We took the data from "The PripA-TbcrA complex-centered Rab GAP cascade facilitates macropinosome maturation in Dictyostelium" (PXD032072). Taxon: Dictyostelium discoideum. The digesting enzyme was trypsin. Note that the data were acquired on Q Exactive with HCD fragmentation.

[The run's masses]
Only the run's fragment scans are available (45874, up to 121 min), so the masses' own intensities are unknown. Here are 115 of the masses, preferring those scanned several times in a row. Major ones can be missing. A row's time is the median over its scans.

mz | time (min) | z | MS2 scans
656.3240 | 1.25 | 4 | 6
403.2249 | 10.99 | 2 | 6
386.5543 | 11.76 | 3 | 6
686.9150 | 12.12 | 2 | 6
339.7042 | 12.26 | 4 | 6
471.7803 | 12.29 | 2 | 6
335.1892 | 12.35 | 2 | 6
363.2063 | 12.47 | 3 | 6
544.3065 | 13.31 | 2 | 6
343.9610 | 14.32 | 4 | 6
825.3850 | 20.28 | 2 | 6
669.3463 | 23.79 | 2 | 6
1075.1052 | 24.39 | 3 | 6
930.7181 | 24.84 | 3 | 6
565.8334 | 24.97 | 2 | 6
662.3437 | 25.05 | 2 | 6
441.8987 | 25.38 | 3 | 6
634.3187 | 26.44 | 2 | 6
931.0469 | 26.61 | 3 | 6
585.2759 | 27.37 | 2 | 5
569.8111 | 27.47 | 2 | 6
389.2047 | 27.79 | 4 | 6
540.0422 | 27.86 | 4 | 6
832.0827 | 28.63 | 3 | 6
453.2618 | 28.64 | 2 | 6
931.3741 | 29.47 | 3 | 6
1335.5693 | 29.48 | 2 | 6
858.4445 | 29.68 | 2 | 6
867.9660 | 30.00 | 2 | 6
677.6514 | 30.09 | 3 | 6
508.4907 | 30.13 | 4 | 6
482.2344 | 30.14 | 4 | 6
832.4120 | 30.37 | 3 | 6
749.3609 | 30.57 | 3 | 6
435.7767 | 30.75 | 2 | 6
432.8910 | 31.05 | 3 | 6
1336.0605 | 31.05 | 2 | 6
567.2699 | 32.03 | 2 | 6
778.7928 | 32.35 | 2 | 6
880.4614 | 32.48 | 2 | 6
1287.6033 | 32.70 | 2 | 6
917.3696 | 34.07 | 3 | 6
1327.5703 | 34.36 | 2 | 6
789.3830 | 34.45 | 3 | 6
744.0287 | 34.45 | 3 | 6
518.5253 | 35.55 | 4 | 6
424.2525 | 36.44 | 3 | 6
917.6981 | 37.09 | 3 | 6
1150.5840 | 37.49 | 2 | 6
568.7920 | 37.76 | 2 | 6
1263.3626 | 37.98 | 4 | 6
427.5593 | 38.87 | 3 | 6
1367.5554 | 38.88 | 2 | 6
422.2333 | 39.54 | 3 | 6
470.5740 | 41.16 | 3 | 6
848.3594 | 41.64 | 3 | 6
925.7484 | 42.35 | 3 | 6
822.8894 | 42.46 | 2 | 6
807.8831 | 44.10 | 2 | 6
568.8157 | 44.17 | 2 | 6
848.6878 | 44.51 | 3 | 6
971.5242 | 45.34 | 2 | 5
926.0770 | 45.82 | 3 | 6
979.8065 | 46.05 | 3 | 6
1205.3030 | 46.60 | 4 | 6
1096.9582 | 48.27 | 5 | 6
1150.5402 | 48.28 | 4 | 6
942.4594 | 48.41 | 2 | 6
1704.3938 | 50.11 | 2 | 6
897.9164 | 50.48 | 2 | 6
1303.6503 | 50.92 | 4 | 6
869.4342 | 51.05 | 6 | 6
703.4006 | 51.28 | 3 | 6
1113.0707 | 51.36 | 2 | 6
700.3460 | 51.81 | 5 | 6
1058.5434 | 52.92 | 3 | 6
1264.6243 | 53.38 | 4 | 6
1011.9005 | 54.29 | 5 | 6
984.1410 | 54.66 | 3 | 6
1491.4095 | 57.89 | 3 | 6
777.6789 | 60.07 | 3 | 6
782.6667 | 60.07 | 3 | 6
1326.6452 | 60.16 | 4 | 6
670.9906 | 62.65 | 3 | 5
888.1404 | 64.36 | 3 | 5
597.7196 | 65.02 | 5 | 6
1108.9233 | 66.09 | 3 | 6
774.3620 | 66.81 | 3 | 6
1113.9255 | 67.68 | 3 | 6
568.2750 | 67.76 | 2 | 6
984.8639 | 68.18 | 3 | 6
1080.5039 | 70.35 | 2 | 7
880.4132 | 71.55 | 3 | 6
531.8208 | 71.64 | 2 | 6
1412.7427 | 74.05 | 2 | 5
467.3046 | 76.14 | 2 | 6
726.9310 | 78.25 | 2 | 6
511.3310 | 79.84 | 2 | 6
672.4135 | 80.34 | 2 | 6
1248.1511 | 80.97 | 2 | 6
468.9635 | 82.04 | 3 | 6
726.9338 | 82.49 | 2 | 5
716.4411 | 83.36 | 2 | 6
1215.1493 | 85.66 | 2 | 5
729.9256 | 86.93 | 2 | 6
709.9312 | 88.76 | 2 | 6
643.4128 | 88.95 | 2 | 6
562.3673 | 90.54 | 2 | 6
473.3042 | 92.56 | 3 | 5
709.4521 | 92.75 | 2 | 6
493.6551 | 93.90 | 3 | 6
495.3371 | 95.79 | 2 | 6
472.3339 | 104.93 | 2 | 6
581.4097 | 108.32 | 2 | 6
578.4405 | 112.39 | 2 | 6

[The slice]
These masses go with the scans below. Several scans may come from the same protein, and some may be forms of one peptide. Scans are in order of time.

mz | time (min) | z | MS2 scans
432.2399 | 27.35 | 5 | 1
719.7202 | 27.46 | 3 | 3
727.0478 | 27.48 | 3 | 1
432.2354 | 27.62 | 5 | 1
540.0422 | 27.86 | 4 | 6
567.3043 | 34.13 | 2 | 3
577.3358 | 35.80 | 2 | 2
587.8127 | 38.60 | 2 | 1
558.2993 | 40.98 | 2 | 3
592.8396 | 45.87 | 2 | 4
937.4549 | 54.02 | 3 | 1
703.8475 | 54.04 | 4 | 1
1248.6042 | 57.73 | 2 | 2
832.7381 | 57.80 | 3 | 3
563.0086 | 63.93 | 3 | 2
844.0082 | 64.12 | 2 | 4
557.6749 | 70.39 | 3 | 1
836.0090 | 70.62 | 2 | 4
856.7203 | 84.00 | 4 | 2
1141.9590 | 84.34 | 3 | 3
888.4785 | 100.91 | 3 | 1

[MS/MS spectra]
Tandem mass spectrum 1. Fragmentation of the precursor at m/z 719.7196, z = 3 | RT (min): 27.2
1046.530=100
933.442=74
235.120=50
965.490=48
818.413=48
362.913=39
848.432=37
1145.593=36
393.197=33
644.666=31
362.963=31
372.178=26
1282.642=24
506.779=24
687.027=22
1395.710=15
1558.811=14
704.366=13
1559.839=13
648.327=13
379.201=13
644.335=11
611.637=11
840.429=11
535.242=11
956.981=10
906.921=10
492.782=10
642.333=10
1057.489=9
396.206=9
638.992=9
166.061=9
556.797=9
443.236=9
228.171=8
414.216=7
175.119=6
Labelled peaks: 175.119 = y1 | 704.366 = y6 | 818.413 = y7 | 933.442 = y8 | 1046.530 = y9 | 1145.593 = y10 | 1282.642 = y11 | 1558.811 = y13 | 848.432 = y14²⁺ | 965.490 = y16²⁺ | 228.171 = b2 | 506.779 = b8²⁺ | 956.981 = y16-NH3²⁺ | 235.120 = PH internal | 372.178 = PHH internal | 414.216 = HYI internal | 535.242 = PHHY internal | 648.327 = PHHYI internal
Best hit: VKPHHYIHVLDNNTNVTR
ID confidence: confident, 99%
Lower-ranked matches: n/a
Source protein: Major vault protein beta (mvpB, P54659)

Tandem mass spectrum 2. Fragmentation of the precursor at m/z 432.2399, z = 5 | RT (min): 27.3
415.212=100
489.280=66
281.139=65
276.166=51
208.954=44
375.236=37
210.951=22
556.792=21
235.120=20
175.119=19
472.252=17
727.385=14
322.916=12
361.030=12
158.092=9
Labelled peaks: 175.119 = y1 | 276.166 = y2 | 375.236 = y3 | 489.280 = y4 | 727.385 = b12²⁺ | 158.092 = y1-NH3 | 472.252 = y4-NH3 | 235.120 = PH internal
Best hit: VKPHHYIHVLDNNTNVTR
ID confidence: probable, 90%
Lower-ranked matches: n/a
Source protein: Major vault protein beta (mvpB, P54659)

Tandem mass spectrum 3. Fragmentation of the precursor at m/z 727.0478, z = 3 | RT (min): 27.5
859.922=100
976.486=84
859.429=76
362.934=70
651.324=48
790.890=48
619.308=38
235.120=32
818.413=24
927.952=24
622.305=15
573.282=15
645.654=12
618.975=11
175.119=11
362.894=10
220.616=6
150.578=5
Labelled peaks: 175.119 = y1 | 818.413 = y7 | 790.890 = y13²⁺ | 859.429 = y14²⁺ | 927.952 = y15²⁺ | 618.975 = y15³⁺ | 976.486 = y16²⁺ | 651.324 = y16³⁺ | 235.120 = PH internal
Best hit: VKPHHYIHVLDNNTNVTR with a sodium ion in place of a proton (+21.982 Da) (unlocalised)
ID confidence: possible, 40%
Lower-ranked matches: another sequence or form (possible, 60%)
Source protein: Major vault protein beta (mvpB, P54659), if the peptide is right

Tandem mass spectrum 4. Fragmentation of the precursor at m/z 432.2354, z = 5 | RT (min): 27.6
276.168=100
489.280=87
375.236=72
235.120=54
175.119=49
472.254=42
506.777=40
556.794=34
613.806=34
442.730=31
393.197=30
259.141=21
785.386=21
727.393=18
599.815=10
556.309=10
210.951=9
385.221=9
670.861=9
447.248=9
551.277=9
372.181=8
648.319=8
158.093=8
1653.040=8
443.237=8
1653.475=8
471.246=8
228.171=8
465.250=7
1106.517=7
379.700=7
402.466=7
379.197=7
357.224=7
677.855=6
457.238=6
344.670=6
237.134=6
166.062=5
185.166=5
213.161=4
Same neutral mass as scan 1, at another charge and at about the same time. The peaks in common include scan 1's b2, b8²⁺ and y1.
Labelled peaks: 175.119 = y1 | 276.168 = y2 | 375.236 = y3 | 489.280 = y4 | 228.171 = b2 | 506.777 = b8²⁺ | 556.309 = b9²⁺ | 447.248 = b11³⁺ | 727.393 = b12²⁺ | 158.093 = y1-NH3 | 259.141 = y2-NH3 | 357.224 = y3-H2O | 472.254 = y4-NH3 | 185.166 = VL-CO internal | 213.161 = VL internal | 235.120 = PH internal | 237.134 = HV internal | 372.181 = PHH internal | 465.250 = HVLD internal | 551.277 = HHYI internal | 785.386 = PHHYIH internal
Best hit: VKPHHYIHVLDNNTNVTR
ID confidence: confident, 99%
Lower-ranked matches: n/a
Source protein: Major vault protein beta (mvpB, P54659)

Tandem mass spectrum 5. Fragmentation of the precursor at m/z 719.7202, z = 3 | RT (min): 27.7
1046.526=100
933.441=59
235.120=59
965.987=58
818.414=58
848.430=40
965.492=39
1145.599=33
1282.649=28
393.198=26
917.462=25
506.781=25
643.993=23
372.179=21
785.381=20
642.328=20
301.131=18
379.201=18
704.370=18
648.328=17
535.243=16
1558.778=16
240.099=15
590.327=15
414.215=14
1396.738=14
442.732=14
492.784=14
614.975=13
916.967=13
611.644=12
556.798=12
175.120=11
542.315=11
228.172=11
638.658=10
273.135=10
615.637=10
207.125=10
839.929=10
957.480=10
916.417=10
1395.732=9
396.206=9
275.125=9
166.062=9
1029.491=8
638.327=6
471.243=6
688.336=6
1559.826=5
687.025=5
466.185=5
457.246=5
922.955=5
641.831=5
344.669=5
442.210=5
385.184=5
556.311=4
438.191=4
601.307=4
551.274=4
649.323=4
The same precursor as scan 1. Recurring here: scan 1's y6, y7, y8, y9, y10, y11, y14²⁺ and y16²⁺.
Labelled peaks: 175.120 = y1 | 590.327 = y5 | 704.370 = y6 | 818.414 = y7 | 933.441 = y8 | 1046.526 = y9 | 1145.599 = y10 | 1282.649 = y11 | 641.831 = y11²⁺ | 1395.732 = y12 | 848.430 = y14²⁺ | 916.967 = y15²⁺ | 611.644 = y15³⁺ | 965.492 = y16²⁺ | 643.993 = y16³⁺ | 228.172 = b2 | 506.781 = b8²⁺ | 556.311 = b9²⁺ | 916.417 = y8-NH3 | 1029.491 = y9-NH3 | 839.929 = y14-NH3²⁺ | 207.125 = PH-CO internal | 235.120 = PH internal | 273.135 = HY-CO internal | 275.125 = HH internal | 301.131 = HY internal | 372.179 = PHH internal | 414.215 = HYI internal | 438.191 = HHY internal | 535.243 = PHHY internal | 551.274 = HHYI internal | 648.328 = PHHYI internal | 785.381 = PHHYIH internal | 917.462 = y15²⁺ M+1 | 965.987 = y16²⁺ M+1 | 1396.738 = y12 M+1
Best hit: VKPHHYIHVLDNNTNVTR
ID confidence: confident, 99%
Lower-ranked matches: n/a
Source protein: Major vault protein beta (mvpB, P54659)

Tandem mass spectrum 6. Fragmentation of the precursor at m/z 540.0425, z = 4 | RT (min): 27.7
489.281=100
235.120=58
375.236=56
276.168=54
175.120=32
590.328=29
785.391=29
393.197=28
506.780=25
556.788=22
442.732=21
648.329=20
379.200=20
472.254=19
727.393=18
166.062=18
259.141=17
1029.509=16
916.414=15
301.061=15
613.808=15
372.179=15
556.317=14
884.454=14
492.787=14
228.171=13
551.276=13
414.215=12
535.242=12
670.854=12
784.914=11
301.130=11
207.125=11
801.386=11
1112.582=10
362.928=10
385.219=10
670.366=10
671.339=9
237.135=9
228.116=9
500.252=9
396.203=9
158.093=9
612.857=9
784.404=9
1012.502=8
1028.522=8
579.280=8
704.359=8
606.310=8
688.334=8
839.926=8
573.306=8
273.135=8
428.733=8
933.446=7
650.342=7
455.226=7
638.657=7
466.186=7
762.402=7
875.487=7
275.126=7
Same neutral mass as scan 4, in a different charge state and at about the same time. Recurring here: that scan's b2, b8²⁺, b9²⁺, b12²⁺, y1, y2, y3 and y4.
Labelled peaks: 175.120 = y1 | 276.168 = y2 | 375.236 = y3 | 489.281 = y4 | 590.328 = y5 | 704.359 = y6 | 933.446 = y8 | 573.306 = y10²⁺ | 228.171 = b2 | 762.402 = b6 | 875.487 = b7 | 506.780 = b8²⁺ | 556.317 = b9²⁺ | 612.857 = b10²⁺ | 670.366 = b11²⁺ | 727.393 = b12²⁺ | 784.404 = b13²⁺ | 158.093 = y1-NH3 | 259.141 = y2-NH3 | 472.254 = y4-NH3 | 801.386 = y7-NH3 | 916.414 = y8-NH3 | 1028.522 = y9-H2O | 1029.509 = y9-NH3 | 839.926 = y14-NH3²⁺ | 207.125 = PH-CO internal | 235.120 = PH internal | 237.135 = HV internal | 273.135 = HY-CO internal | 275.126 = HH internal | 301.130 = HY internal | 372.179 = PHH internal | 414.215 = HYI internal | 535.242 = PHHY internal | 551.276 = HHYI internal | 648.329 = PHHYI internal | 785.391 = PHHYIH internal
Best hit: VKPHHYIHVLDNNTNVTR
ID confidence: confident, 99%
Lower-ranked matches: n/a
Source protein: Major vault protein beta (mvpB, P54659)

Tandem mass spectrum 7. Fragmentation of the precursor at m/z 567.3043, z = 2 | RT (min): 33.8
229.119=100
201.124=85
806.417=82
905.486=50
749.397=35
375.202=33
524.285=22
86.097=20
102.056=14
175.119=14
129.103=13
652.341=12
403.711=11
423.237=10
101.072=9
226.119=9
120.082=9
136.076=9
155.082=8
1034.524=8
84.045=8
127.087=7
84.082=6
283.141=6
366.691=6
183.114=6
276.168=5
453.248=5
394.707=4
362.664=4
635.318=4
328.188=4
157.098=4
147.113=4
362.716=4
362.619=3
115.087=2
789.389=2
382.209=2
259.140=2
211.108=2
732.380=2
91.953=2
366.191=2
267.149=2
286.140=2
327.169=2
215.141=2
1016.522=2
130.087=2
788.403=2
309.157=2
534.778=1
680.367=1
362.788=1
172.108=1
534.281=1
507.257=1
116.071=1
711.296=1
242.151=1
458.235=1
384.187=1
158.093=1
Labelled peaks: 175.119 = y1 | 276.168 = y2 | 423.237 = y3 | 524.285 = y4 | 652.341 = y5 | 749.397 = y6 | 375.202 = y6²⁺ | 806.417 = y7 | 403.711 = y7²⁺ | 905.486 = y8 | 453.248 = y8²⁺ | 1034.524 = y9 | 229.119 = b2 | 328.188 = b3 | 158.093 = y1-NH3 | 259.140 = y2-NH3 | 507.257 = y4-NH3 | 635.318 = y5-NH3 | 366.691 = y6-NH3²⁺ | 788.403 = y7-H2O | 789.389 = y7-NH3 | 394.707 = y7-H2O²⁺ | 1016.522 = y9-H2O | 211.108 = b2-H2O | 201.124 = a2 | 127.087 = GP-CO internal | 129.103 = VG-CO internal | 155.082 = GP internal | 157.098 = VG internal | 226.119 = PQ internal | 283.141 = GPQ internal | 286.140 = EVG internal | 309.157 = PQT-H2O internal | 327.169 = PQT internal | 382.209 = VGPQ internal | 384.187 = GPQT internal | 84.045 = immonium E-H2O | 101.072 = immonium Q | 102.056 = immonium E | 120.082 = immonium F
Best hit: VEVGPQTFTR
ID confidence: confident, 99%
Lower-ranked matches: n/a
Source protein: Major vault protein beta (mvpB, P54659) (or a close relative)

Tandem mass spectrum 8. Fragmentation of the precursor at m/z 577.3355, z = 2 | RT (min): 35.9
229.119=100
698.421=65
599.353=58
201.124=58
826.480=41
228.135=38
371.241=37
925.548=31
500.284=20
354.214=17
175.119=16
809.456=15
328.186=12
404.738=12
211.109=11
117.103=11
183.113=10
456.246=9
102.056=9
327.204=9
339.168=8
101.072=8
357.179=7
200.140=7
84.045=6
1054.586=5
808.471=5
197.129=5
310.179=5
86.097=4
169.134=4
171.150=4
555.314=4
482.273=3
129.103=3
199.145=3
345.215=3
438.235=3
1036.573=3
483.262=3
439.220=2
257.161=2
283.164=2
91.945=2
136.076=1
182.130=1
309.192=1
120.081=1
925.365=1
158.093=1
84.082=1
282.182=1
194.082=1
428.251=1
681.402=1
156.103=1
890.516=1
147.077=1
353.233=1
Labelled peaks: 175.119 = y1 | 371.241 = y3 | 500.284 = y4 | 599.353 = y5 | 698.421 = y6 | 826.480 = y7 | 925.548 = y8 | 1054.586 = y9 | 229.119 = b2 | 328.186 = b3 | 456.246 = b4 | 555.314 = b5 | 158.093 = y1-NH3 | 257.161 = y2-NH3 | 353.233 = y3-H2O | 354.214 = y3-NH3 | 482.273 = y4-H2O | 483.262 = y4-NH3 | 681.402 = y6-NH3 | 808.471 = y7-H2O | 809.456 = y7-NH3 | 404.738 = y7-H2O²⁺ | 1036.573 = y9-H2O | 211.109 = b2-H2O | 310.179 = b3-H2O | 438.235 = b4-H2O | 439.220 = b4-NH3 | 201.124 = a2 | 428.251 = a4 | 169.134 = PV-CO internal | 171.150 = VV-CO internal | 197.129 = PV internal | 199.145 = VV internal | 200.140 = VQ-CO internal | 228.135 = VQ internal | 327.204 = VQV internal | 339.168 = EVQ-H2O internal | 357.179 = EVQ internal | 84.045 = immonium E-H2O | 101.072 = immonium Q | 102.056 = immonium E
Best hit: VEVQVVEPVR
ID confidence: confident, 99%
Lower-ranked matches: n/a
Source protein: Major vault protein beta (mvpB, P54659)

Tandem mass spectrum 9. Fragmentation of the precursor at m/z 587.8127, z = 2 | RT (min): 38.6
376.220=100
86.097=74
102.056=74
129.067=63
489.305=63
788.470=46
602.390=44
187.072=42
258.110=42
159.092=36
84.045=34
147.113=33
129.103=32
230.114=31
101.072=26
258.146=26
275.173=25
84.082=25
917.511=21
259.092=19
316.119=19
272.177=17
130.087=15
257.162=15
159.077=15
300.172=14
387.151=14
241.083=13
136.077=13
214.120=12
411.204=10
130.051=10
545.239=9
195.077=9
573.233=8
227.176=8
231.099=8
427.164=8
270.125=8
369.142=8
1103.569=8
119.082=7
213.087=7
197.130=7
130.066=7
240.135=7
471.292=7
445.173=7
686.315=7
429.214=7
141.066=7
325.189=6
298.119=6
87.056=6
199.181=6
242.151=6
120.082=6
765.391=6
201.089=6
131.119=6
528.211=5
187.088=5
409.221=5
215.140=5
Labelled peaks: 147.113 = y1 | 275.173 = y2 | 376.220 = y3 | 489.305 = y4 | 602.390 = y5 | 788.470 = y6 | 917.511 = y7 | 1103.569 = y9 | 129.067 = b2 | 258.110 = b3 | 387.151 = b4 | 573.233 = b5 | 686.315 = b6 | 129.103 = y1-H2O | 130.087 = y1-NH3 | 257.162 = y2-H2O | 258.146 = y2-NH3 | 471.292 = y4-H2O | 369.142 = b4-H2O | 101.072 = a2 | 230.114 = a3 | 545.239 = a5 | 159.077 = GE-CO internal | 187.072 = GE internal | 197.130 = IT-H2O internal | 199.181 = II-CO internal | 215.140 = IT internal | 227.176 = II internal | 231.099 = EE-CO internal | 241.083 = EE-H2O internal | 259.092 = EE internal | 272.177 = WI-CO internal | 300.172 = WI internal | 411.204 = EWI-H2O internal | 427.164 = EEW-H2O internal | 429.214 = EWI internal | 445.173 = EEW internal | 84.045 = immonium E-H2O | 84.082 = immonium K-NH3 | 86.097 = immonium L/I | 102.056 = immonium E | 159.092 = immonium W
Best hit: AGEEWIITQK
ID confidence: confident, 99%
Lower-ranked matches: n/a
Source protein: Major vault protein beta (mvpB, P54659)

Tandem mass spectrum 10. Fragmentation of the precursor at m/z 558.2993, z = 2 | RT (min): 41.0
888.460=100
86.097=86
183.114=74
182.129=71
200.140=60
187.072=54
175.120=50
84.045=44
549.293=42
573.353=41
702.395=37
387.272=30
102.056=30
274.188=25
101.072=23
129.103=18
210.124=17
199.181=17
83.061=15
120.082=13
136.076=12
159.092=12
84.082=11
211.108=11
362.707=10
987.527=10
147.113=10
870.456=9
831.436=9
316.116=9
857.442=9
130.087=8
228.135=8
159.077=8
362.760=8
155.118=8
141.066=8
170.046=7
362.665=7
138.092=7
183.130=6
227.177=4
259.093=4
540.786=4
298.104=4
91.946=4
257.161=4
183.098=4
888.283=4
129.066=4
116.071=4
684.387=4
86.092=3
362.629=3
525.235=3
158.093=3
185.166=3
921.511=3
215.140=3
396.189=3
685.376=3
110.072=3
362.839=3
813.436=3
Labelled peaks: 175.120 = y1 | 274.188 = y2 | 387.272 = y3 | 573.353 = y4 | 702.395 = y5 | 831.436 = y6 | 888.460 = y7 | 987.527 = y8 | 228.135 = b2 | 158.093 = y1-NH3 | 684.387 = y5-H2O | 685.376 = y5-NH3 | 870.456 = y7-H2O | 210.124 = b2-H2O | 211.108 = b2-NH3 | 396.189 = b4-H2O | 525.235 = b5-H2O | 101.072 = a1 | 200.140 = a2 | 257.161 = a3 | 549.293 = parent-H2O²⁺ | 159.077 = GE-CO internal | 187.072 = GE internal | 259.093 = EE internal | 298.104 = GEE-H2O internal | 316.116 = GEE internal | 84.045 = immonium E-H2O | 86.097 = immonium L/I | 102.056 = immonium E | 159.092 = immonium W
Best hit: QVGEEWLVR
ID confidence: confident, 99%
Lower-ranked matches: n/a
Source protein: Major vault protein beta (mvpB, P54659)

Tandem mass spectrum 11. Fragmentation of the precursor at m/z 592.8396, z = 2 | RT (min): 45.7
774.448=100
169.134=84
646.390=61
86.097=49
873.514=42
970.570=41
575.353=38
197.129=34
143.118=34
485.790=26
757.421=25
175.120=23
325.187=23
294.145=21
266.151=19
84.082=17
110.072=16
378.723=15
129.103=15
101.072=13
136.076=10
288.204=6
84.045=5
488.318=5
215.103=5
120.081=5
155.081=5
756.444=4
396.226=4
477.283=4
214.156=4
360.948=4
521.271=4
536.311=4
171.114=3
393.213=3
Labelled peaks: 175.120 = y1 | 288.204 = y2 | 488.318 = y4 | 575.353 = y5 | 646.390 = y6 | 774.448 = y7 | 873.514 = y8 | 970.570 = y9 | 485.790 = y9²⁺ | 536.311 = y10²⁺ | 215.103 = b2 | 756.444 = y7-H2O | 757.421 = y7-NH3 | 378.723 = y7-H2O²⁺ | 294.145 = b3-H2O | 393.213 = b4-H2O | 521.271 = b5-H2O | 169.134 = PV-CO internal | 197.129 = PV internal | 325.187 = PVQ internal | 396.226 = PVQA internal | 84.045 = immonium Q-NH3 | 86.097 = immonium L/I | 101.072 = immonium Q
Best hit: (ac)-ATPVQASTVIR
ID confidence: confident, 99%
Lower-ranked matches: n/a
Source protein: Major vault protein beta (mvpB, P54659)

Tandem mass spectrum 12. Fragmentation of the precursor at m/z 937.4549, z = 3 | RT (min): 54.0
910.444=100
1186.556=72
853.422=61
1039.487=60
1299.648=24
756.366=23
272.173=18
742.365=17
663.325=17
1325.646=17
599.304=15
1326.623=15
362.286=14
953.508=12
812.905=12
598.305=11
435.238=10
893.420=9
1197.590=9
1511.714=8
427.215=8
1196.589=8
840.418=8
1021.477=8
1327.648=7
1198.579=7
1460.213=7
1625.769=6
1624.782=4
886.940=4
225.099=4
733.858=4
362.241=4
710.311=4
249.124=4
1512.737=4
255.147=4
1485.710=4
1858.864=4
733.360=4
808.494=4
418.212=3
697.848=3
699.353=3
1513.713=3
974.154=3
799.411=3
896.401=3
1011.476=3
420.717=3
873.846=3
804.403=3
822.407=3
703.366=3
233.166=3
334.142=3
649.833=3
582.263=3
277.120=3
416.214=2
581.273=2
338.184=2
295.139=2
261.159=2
Labelled peaks: 272.173 = y2 | 435.238 = y3 | 598.305 = y4 | 699.353 = y5 | 756.366 = y6 | 853.422 = y7 | 427.215 = y7²⁺ | 910.444 = y8 | 1039.487 = y9 | 1186.556 = y10 | 1299.648 = y11 | 1485.710 = y12 | 416.214 = b4 | 703.366 = b7 | 840.418 = b8 | 420.717 = b8²⁺ | 953.508 = b9 | 1196.589 = b12 | 1325.646 = b13 | 663.325 = b13²⁺ | 1511.714 = b14 | 1624.782 = b15 | 812.905 = b15²⁺ | 255.147 = y2-NH3 | 418.212 = y3-NH3 | 581.273 = y4-NH3 | 893.420 = y8-NH3 | 1021.477 = y9-H2O | 599.304 = b6-NH3 | 822.407 = b8-H2O | 804.403 = b15-NH3²⁺ | 225.099 = SH internal | 233.166 = LF-CO internal | 249.124 = FE-CO internal | 261.159 = LF internal | 277.120 = FE internal | 334.142 = FEG internal | 338.184 = SHI internal | 1197.590 = b12 M+1
Best hit: ADKTTVSHIAGDEWLFEGPGTYYPR
ID confidence: confident, 99%
Lower-ranked matches: n/a
Source protein: Major vault protein beta (mvpB, P54659)

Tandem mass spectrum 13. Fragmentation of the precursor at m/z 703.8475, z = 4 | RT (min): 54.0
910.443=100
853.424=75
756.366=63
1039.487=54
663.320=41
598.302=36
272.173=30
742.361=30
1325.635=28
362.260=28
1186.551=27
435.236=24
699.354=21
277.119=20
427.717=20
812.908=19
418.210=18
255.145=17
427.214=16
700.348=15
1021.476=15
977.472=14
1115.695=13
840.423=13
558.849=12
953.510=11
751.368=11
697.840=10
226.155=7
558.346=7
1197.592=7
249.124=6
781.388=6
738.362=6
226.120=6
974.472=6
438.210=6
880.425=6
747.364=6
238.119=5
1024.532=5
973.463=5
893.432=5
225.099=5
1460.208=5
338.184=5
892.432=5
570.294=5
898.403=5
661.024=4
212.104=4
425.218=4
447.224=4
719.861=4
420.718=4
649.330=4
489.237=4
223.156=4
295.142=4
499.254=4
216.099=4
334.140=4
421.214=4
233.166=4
Labelled peaks: 272.173 = y2 | 435.236 = y3 | 598.302 = y4 | 699.354 = y5 | 756.366 = y6 | 853.424 = y7 | 427.214 = y7²⁺ | 910.443 = y8 | 1039.487 = y9 | 1186.551 = y10 | 840.423 = b8 | 420.718 = b8²⁺ | 953.510 = b9 | 1024.532 = b10 | 1325.635 = b13 | 663.320 = b13²⁺ | 812.908 = b15²⁺ | 738.362 = b21³⁺ | 255.145 = y2-NH3 | 418.210 = y3-NH3 | 892.432 = y8-H2O | 893.432 = y8-NH3 | 1021.476 = y9-H2O | 977.472 = y17-NH3²⁺ | 499.254 = b5-H2O | 747.364 = b14-H2O²⁺ | 212.104 = GPG internal | 225.099 = SH internal | 249.124 = FE-CO internal | 277.119 = FE internal | 334.140 = FEG internal | 338.184 = SHI internal | 425.218 = TVSH internal | 447.224 = LFEG internal | 427.717 = y7²⁺ M+1
Best hit: ADKTTVSHIAGDEWLFEGPGTYYPR picked at isotope +2
ID confidence: confident, 99%
Lower-ranked matches: n/a
Source protein: Major vault protein beta (mvpB, P54659)

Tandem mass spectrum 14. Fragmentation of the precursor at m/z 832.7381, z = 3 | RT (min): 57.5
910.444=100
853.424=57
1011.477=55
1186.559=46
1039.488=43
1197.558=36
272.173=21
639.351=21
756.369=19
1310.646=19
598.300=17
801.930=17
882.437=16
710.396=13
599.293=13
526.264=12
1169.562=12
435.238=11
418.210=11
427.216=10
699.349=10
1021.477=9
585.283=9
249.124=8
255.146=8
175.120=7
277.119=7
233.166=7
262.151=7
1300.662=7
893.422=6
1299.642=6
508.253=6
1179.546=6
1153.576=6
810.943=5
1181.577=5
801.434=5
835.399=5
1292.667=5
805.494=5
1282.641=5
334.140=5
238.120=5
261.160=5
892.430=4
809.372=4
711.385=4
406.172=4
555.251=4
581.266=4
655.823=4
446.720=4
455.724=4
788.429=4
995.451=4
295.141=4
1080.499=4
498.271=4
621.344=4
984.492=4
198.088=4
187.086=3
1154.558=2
Relative to scan 12, the neutral mass is about 314.15 Da lighter. Shared peaks include that scan's y5, y6, y7, y7²⁺, y8, y9, y10 and y11. Shifted by that mass: that scan's b8 to 526.264 (b5 here), b9 to 639.351 (b6 here), b12 to 882.437 (b9 here), b13 to 1011.477 (b10 here), b14 to 1197.558 (b11 here).
Labelled peaks: 175.120 = y1 | 272.173 = y2 | 435.238 = y3 | 598.300 = y4 | 699.349 = y5 | 756.369 = y6 | 853.424 = y7 | 427.216 = y7²⁺ | 910.444 = y8 | 455.724 = y8²⁺ | 1039.488 = y9 | 1186.559 = y10 | 1299.642 = y11 | 526.264 = b5 | 639.351 = b6 | 882.437 = b9 | 1011.477 = b10 | 1197.558 = b11 | 1310.646 = b12 | 655.823 = b12²⁺ | 255.146 = y2-NH3 | 418.210 = y3-NH3 | 892.430 = y8-H2O | 893.422 = y8-NH3 | 446.720 = y8-H2O²⁺ | 1021.477 = y9-H2O | 508.253 = b5-H2O | 621.344 = b6-H2O | 1179.546 = b11-H2O | 498.271 = a5 | 1169.562 = a11 | 1282.641 = a12 | 233.166 = LF-CO internal | 249.124 = FE-CO internal | 261.160 = LF internal | 277.119 = FE internal | 334.140 = FEG internal
Best hit: TTVSHIAGDEWLFEGPGTYYPR
ID confidence: confident, 99%
Lower-ranked matches: n/a
Source protein: Major vault protein beta (mvpB, P54659)

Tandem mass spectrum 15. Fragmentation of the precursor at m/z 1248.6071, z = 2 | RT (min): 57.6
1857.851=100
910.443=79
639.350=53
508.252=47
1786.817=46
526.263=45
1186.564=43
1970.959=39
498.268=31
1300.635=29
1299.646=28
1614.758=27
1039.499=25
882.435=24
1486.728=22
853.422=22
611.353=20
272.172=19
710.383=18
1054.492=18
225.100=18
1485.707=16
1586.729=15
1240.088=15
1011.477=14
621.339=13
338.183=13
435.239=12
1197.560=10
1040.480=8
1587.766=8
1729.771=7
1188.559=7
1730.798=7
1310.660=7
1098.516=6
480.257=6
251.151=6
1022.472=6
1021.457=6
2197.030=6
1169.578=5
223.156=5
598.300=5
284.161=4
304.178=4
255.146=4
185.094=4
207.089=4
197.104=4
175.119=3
Same neutral mass as scan 14, in a different charge state and at about the same time. The peaks in common include scan 14's y2, y3, y4, y7, y8, y9, y10 and y11.
Labelled peaks: 175.119 = y1 | 272.172 = y2 | 435.239 = y3 | 598.300 = y4 | 853.422 = y7 | 910.443 = y8 | 1039.499 = y9 | 1186.564 = y10 | 1299.646 = y11 | 1485.707 = y12 | 1614.758 = y13 | 1729.771 = y14 | 1786.817 = y15 | 1857.851 = y16 | 1970.959 = y17 | 1054.492 = y18²⁺ | 526.263 = b5 | 639.350 = b6 | 710.383 = b7 | 882.435 = b9 | 1011.477 = b10 | 1197.560 = b11 | 1310.660 = b12 | 1586.729 = b14 | 255.146 = y2-NH3 | 1022.472 = y9-NH3 | 185.094 = b2-H2O | 284.161 = b3-H2O | 508.252 = b5-H2O | 621.339 = b6-H2O | 498.268 = a5 | 611.353 = a6 | 1240.088 = parent-NH3²⁺ | 197.104 = SH-CO internal | 207.089 = SH-H2O internal | 223.156 = HI-CO internal | 225.100 = SH internal | 251.151 = HI internal | 338.183 = SHI internal
Best hit: TTVSHIAGDEWLFEGPGTYYPR
ID confidence: confident, 99%
Lower-ranked matches: n/a
Source protein: Major vault protein beta (mvpB, P54659)

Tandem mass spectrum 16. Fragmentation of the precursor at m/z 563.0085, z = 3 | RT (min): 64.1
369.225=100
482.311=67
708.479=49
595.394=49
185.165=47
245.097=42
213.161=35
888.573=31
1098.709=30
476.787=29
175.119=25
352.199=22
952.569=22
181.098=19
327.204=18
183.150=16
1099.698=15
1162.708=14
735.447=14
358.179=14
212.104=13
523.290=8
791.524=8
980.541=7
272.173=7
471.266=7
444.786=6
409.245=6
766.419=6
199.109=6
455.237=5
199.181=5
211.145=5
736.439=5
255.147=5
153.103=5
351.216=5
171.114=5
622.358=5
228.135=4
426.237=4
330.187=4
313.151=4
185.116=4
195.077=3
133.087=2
Labelled peaks: 175.119 = y1 | 272.173 = y2 | 369.225 = y3 | 185.116 = y3²⁺ | 482.311 = y4 | 595.394 = y5 | 708.479 = y6 | 952.569 = y8 | 476.787 = y8²⁺ | 1162.708 = y10 | 213.161 = b2 | 327.204 = b3 | 622.358 = b6 | 735.447 = b7 | 255.147 = y2-NH3 | 351.216 = y3-H2O | 352.199 = y3-NH3 | 888.573 = y8-CH4SO | 444.786 = y8-CH4SO²⁺ | 1098.709 = y10-CH4SO | 185.165 = a2 | 171.114 = PT-CO internal | 181.098 = PT-H2O internal | 183.150 = PL-CO internal | 199.109 = PT internal | 211.145 = PL internal | 212.104 = NP internal | 228.135 = LN internal | 245.097 = PM(ox) internal | 313.151 = NPT internal | 358.179 = LPM(ox) internal | 409.245 = PTPL internal | 426.237 = LNPT internal | 455.237 = PLPM(ox) internal | 471.266 = LPM(ox)I internal
Best hit: VLNPTPLPM(ox)ILIPPR
ID confidence: confident, 99%
Lower-ranked matches: n/a
Source protein: Major vault protein beta (mvpB, P54659)

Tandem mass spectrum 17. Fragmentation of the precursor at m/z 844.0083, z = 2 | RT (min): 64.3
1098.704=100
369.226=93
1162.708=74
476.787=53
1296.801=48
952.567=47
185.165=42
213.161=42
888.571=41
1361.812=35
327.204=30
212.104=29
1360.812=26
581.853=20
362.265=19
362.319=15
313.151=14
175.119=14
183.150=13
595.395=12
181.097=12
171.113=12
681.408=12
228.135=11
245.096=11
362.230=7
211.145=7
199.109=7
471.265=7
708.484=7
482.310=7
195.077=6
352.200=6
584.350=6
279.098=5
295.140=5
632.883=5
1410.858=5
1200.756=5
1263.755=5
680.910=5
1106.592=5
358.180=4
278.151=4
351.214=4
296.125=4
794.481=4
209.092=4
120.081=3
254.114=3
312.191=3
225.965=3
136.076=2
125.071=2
Same neutral mass as scan 16, at another charge and at about the same time. Shared peaks include scan 16's y1, y3, y4, y5, y6, y8, y8²⁺ and y10.
Labelled peaks: 175.119 = y1 | 369.226 = y3 | 482.310 = y4 | 595.395 = y5 | 708.484 = y6 | 952.567 = y8 | 476.787 = y8²⁺ | 1162.708 = y10 | 581.853 = y10²⁺ | 1263.755 = y11 | 1360.812 = y12 | 680.910 = y12²⁺ | 213.161 = b2 | 327.204 = b3 | 351.214 = y3-H2O | 352.200 = y3-NH3 | 888.571 = y8-CH4SO | 1098.704 = y10-CH4SO | 1296.801 = y12-CH4SO | 1410.858 = y13-CH4SO | 185.165 = a2 | 171.113 = PT-CO internal | 181.097 = PT-H2O internal | 183.150 = PL-CO internal | 199.109 = PT internal | 211.145 = PL internal | 212.104 = NP internal | 228.135 = LN internal | 245.096 = PM(ox) internal | 295.140 = NPT-H2O internal | 312.191 = TPL internal | 313.151 = NPT internal | 358.180 = LPM(ox) internal | 471.265 = LPM(ox)I internal | 584.350 = PM(ox)ILI internal | 1361.812 = y12 M+1
Best hit: VLNPTPLPM(ox)ILIPPR
ID confidence: confident, 99%
Lower-ranked matches: n/a
Source protein: Major vault protein beta (mvpB, P54659)

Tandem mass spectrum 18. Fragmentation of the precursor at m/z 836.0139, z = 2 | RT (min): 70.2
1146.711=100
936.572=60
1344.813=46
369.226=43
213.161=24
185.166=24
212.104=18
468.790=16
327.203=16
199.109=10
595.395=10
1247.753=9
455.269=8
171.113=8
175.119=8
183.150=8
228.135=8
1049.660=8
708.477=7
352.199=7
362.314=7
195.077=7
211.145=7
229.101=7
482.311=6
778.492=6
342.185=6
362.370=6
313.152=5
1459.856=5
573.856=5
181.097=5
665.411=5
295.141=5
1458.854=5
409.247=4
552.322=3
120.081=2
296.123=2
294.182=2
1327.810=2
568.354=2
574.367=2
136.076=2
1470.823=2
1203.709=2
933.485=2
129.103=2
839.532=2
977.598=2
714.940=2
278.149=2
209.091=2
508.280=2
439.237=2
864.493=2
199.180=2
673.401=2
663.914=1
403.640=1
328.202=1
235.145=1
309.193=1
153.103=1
Compared with scan 17, the neutral mass is about 15.99 Da lighter. The peaks in common include that scan's b2, b3, y1, y3, y4, y5 and y6. Shifted by that mass, divided by the ion's charge: that scan's y8 to 936.572, y8²⁺ to 468.790, y10 to 1146.711, y10²⁺ to 573.856, y11 to 1247.753.
Labelled peaks: 175.119 = y1 | 369.226 = y3 | 482.311 = y4 | 595.395 = y5 | 708.477 = y6 | 936.572 = y8 | 468.790 = y8²⁺ | 1049.660 = y9 | 1146.711 = y10 | 573.856 = y10²⁺ | 1247.753 = y11 | 1344.813 = y12 | 1458.854 = y13 | 213.161 = b2 | 327.203 = b3 | 352.199 = y3-NH3 | 309.193 = b3-H2O | 508.280 = b5-NH3 | 185.166 = a2 | 171.113 = PT-CO internal | 181.097 = PT-H2O internal | 183.150 = PL-CO internal | 199.109 = PT internal | 211.145 = PL internal | 212.104 = NP internal | 228.135 = LN internal | 229.101 = PM internal | 295.141 = NPT-H2O internal | 313.152 = NPT internal | 342.185 = LPM internal | 409.247 = PTPL internal | 439.237 = PLPM internal | 455.269 = LPMI internal | 552.322 = PLPMI internal | 568.354 = PMILI internal | 665.411 = PLPMIL internal | 1459.856 = y13 M+1
Best hit: VLNPTPLPMILIPPR
ID confidence: confident, 99%
Lower-ranked matches: n/a
Source protein: Major vault protein beta (mvpB, P54659)

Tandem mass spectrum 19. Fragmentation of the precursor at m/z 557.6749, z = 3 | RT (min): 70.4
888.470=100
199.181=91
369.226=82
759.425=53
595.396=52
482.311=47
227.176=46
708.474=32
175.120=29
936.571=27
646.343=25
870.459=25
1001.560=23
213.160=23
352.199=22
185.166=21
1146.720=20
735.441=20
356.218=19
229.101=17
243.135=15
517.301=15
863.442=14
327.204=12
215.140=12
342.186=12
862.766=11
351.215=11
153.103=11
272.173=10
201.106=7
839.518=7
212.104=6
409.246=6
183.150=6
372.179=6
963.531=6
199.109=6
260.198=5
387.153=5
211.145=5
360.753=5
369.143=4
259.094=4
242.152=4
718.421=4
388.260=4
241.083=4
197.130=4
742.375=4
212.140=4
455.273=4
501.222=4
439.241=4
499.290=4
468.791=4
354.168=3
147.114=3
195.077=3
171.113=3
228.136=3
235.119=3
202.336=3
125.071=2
The same neutral mass as scan 18, in a different charge state and at about the same time. Recurring here: that scan's y1, y3, y4, y5, y6, y8, y8²⁺ and y10.
Labelled peaks: 175.120 = y1 | 272.173 = y2 | 369.226 = y3 | 482.311 = y4 | 595.396 = y5 | 708.474 = y6 | 839.518 = y7 | 936.571 = y8 | 468.791 = y8²⁺ | 1146.720 = y10 | 213.160 = b2 | 327.204 = b3 | 735.441 = b7 | 963.531 = b9 | 351.215 = y3-H2O | 352.199 = y3-NH3 | 718.421 = b7-NH3 | 185.166 = a2 | 171.113 = PT-CO internal | 183.150 = PL-CO internal | 199.109 = PT internal | 201.106 = PM-CO internal | 211.145 = PL internal | 212.104 = NP internal | 228.136 = LN internal | 229.101 = PM internal | 342.186 = LPM internal | 409.246 = PTPL internal | 439.241 = PLPM internal | 455.273 = LPMI internal
Best hit: VLNPTPLPMILIPPR
ID confidence: confident, 99%
Lower-ranked matches: n/a
Source protein: Major vault protein beta (mvpB, P54659)
Likely also present: ILELEEQLK (2+, m/z 557.82): 147.114 = y1 | 227.176 = b2 | 260.198 = y2 | 356.218 = b3 | 517.301 = y4 | 646.343 = y5 | 759.425 = y6 | 888.470 = y7 | 1001.560 = y8

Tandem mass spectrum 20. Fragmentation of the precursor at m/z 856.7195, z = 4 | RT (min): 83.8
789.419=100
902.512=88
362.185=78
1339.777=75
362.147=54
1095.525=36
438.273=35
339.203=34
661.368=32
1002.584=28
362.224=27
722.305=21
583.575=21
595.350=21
Labelled peaks: 661.368 = y6 | 789.419 = y7 | 902.512 = y8 | 1339.777 = y12 | 1095.525 = b9 | 339.203 = PLQ internal | 438.273 = VPLQ internal | 595.350 = PGEVVI internal
Best hit: FSQDPFPLYPGEVVIAQPVPLQVIQTNSALR
ID confidence: possible, 60%
Lower-ranked matches: another sequence or form (possible, 40%)
Source protein: Major vault protein beta (mvpB, P54659), if the peptide is right

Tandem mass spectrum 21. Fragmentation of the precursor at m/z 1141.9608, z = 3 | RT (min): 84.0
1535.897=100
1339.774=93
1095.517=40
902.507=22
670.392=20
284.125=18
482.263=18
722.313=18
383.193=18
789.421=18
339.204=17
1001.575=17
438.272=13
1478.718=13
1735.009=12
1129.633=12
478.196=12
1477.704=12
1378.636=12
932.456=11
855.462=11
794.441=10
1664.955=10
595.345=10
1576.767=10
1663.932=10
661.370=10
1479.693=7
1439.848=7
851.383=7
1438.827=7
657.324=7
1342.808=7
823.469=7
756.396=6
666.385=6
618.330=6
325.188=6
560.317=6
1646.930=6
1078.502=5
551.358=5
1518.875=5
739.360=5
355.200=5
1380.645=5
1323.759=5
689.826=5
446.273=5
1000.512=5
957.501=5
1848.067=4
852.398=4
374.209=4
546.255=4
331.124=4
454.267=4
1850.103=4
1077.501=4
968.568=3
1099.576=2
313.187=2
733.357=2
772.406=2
Labelled peaks: 446.273 = y4 | 560.317 = y5 | 661.370 = y6 | 789.421 = y7 | 902.507 = y8 | 1001.575 = y9 | 1129.633 = y10 | 1339.774 = y12 | 670.392 = y12²⁺ | 1438.827 = y13 | 1535.897 = y14 | 1663.932 = y15 | 1735.009 = y16 | 1848.067 = y17 | 478.196 = b4 | 722.313 = b6 | 932.456 = b8 | 1095.517 = b9 | 1378.636 = b12 | 1477.704 = b13 | 1576.767 = b14 | 772.406 = y7-NH3 | 1518.875 = y14-NH3 | 1646.930 = y15-NH3 | 823.469 = y15-H2O²⁺ | 1077.501 = b9-H2O | 1078.502 = b9-NH3 | 284.125 = PGE internal | 313.187 = IAQ internal | 325.188 = QPV internal | 331.124 = SQD internal | 339.204 = PLQ internal | 374.209 = PLY internal | 383.193 = PGEV internal | 438.272 = VPLQ internal | 482.263 = PGEVV internal | 551.358 = PLQVI internal | 595.345 = PGEVVI internal | 618.330 = PFPLY internal | 657.324 = PLYPGE internal | 1478.718 = b13 M+1
Best hit: FSQDPFPLYPGEVVIAQPVPLQVIQTNSALR
ID confidence: confident, 99%
Lower-ranked matches: n/a
Source protein: Major vault protein beta (mvpB, P54659)

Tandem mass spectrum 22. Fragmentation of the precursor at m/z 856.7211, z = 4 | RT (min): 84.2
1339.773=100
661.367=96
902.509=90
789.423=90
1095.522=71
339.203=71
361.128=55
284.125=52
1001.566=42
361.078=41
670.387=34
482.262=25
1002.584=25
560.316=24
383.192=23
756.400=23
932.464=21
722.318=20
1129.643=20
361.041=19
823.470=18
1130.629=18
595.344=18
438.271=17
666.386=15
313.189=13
Same neutral mass as scan 21, in a different charge state and at about the same time. Shared peaks include scan 21's y5, y6, y7, y8, y9, y10, y12 and y12²⁺.
Labelled peaks: 560.316 = y5 | 661.367 = y6 | 789.423 = y7 | 902.509 = y8 | 1001.566 = y9 | 1129.643 = y10 | 1339.773 = y12 | 670.387 = y12²⁺ | 722.318 = b6 | 932.464 = b8 | 1095.522 = b9 | 823.470 = y15-H2O²⁺ | 284.125 = PGE internal | 313.189 = IAQ internal | 339.203 = PLQ internal | 383.192 = PGEV internal | 438.271 = VPLQ internal | 482.262 = PGEVV internal | 595.344 = PGEVVI internal
Best hit: FSQDPFPLYPGEVVIAQPVPLQVIQTNSALR
ID confidence: probable, 90%
Lower-ranked matches: n/a
Source protein: Major vault protein beta (mvpB, P54659)

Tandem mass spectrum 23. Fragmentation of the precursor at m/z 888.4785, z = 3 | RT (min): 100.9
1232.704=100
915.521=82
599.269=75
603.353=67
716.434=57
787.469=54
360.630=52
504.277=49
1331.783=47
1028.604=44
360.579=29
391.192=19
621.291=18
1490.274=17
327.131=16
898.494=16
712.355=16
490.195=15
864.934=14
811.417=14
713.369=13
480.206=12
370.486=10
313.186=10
Labelled peaks: 391.192 = y3 | 504.277 = y4 | 603.353 = y5 | 716.434 = y6 | 787.469 = y7 | 915.521 = y8 | 1028.604 = y9 | 1232.704 = y11 | 1331.783 = y12 | 621.291 = b6 | 898.494 = y8-NH3 | 327.131 = b4-H2O | 490.195 = b5-H2O | 313.186 = IQA internal | 599.269 = PGVSEE internal
Best hit: ESGAYLPGVSEEIVGFIQALVLTDR
ID confidence: probable, 90%
Lower-ranked matches: n/a
Source protein: Major vault protein beta (mvpB, P54659)

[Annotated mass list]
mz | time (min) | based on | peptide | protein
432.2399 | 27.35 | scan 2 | VKPHHYIHVLDNNTNVTR | mvpB
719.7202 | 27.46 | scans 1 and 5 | VKPHHYIHVLDNNTNVTR | mvpB
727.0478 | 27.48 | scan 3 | VKPHHYIHVLDNNTNVTR, carrying a sodium ion in place of a proton (+21.982 Da) at an undetermined site (only a guess) | mvpB, if the peptide is right
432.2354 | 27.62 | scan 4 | VKPHHYIHVLDNNTNVTR | mvpB
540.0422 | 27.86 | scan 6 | VKPHHYIHVLDNNTNVTR | mvpB
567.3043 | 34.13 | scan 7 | VEVGPQTFTR | mvpB (or a close relative)
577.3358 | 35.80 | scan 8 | VEVQVVEPVR | mvpB
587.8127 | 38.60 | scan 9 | AGEEWIITQK | mvpB
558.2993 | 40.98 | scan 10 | QVGEEWLVR | mvpB
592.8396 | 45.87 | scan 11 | (ac)-ATPVQASTVIR | mvpB
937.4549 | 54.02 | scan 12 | ADKTTVSHIAGDEWLFEGPGTYYPR | mvpB
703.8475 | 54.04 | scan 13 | ADKTTVSHIAGDEWLFEGPGTYYPR picked at isotope +2 | mvpB
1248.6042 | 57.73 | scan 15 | TTVSHIAGDEWLFEGPGTYYPR | mvpB
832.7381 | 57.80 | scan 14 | TTVSHIAGDEWLFEGPGTYYPR | mvpB
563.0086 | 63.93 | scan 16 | VLNPTPLPM(ox)ILIPPR | mvpB
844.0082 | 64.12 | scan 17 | VLNPTPLPM(ox)ILIPPR | mvpB
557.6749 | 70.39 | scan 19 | VLNPTPLPMILIPPR | mvpB
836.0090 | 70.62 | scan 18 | VLNPTPLPMILIPPR | mvpB
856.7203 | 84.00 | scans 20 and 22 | FSQDPFPLYPGEVVIAQPVPLQVIQTNSALR | mvpB
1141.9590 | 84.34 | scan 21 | FSQDPFPLYPGEVVIAQPVPLQVIQTNSALR | mvpB
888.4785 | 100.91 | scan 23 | ESGAYLPGVSEEIVGFIQALVLTDR | mvpB

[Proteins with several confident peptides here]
- Scans 1, 2, 4, 5, 6, 7, 8, 9, 10, 11, 12, 13, 14, 15, 16, 17, 18, 19, 21, 22 and 23: 11 peptides of Major vault protein beta (mvpB, P54659). These scans cover residues 2-40, 46-60, 96-126, 138-172, 199-232 and 253-262 of its 846 residues. 1 of the peptides could also come from a close relative. Scans 3 and 20 may belong here too.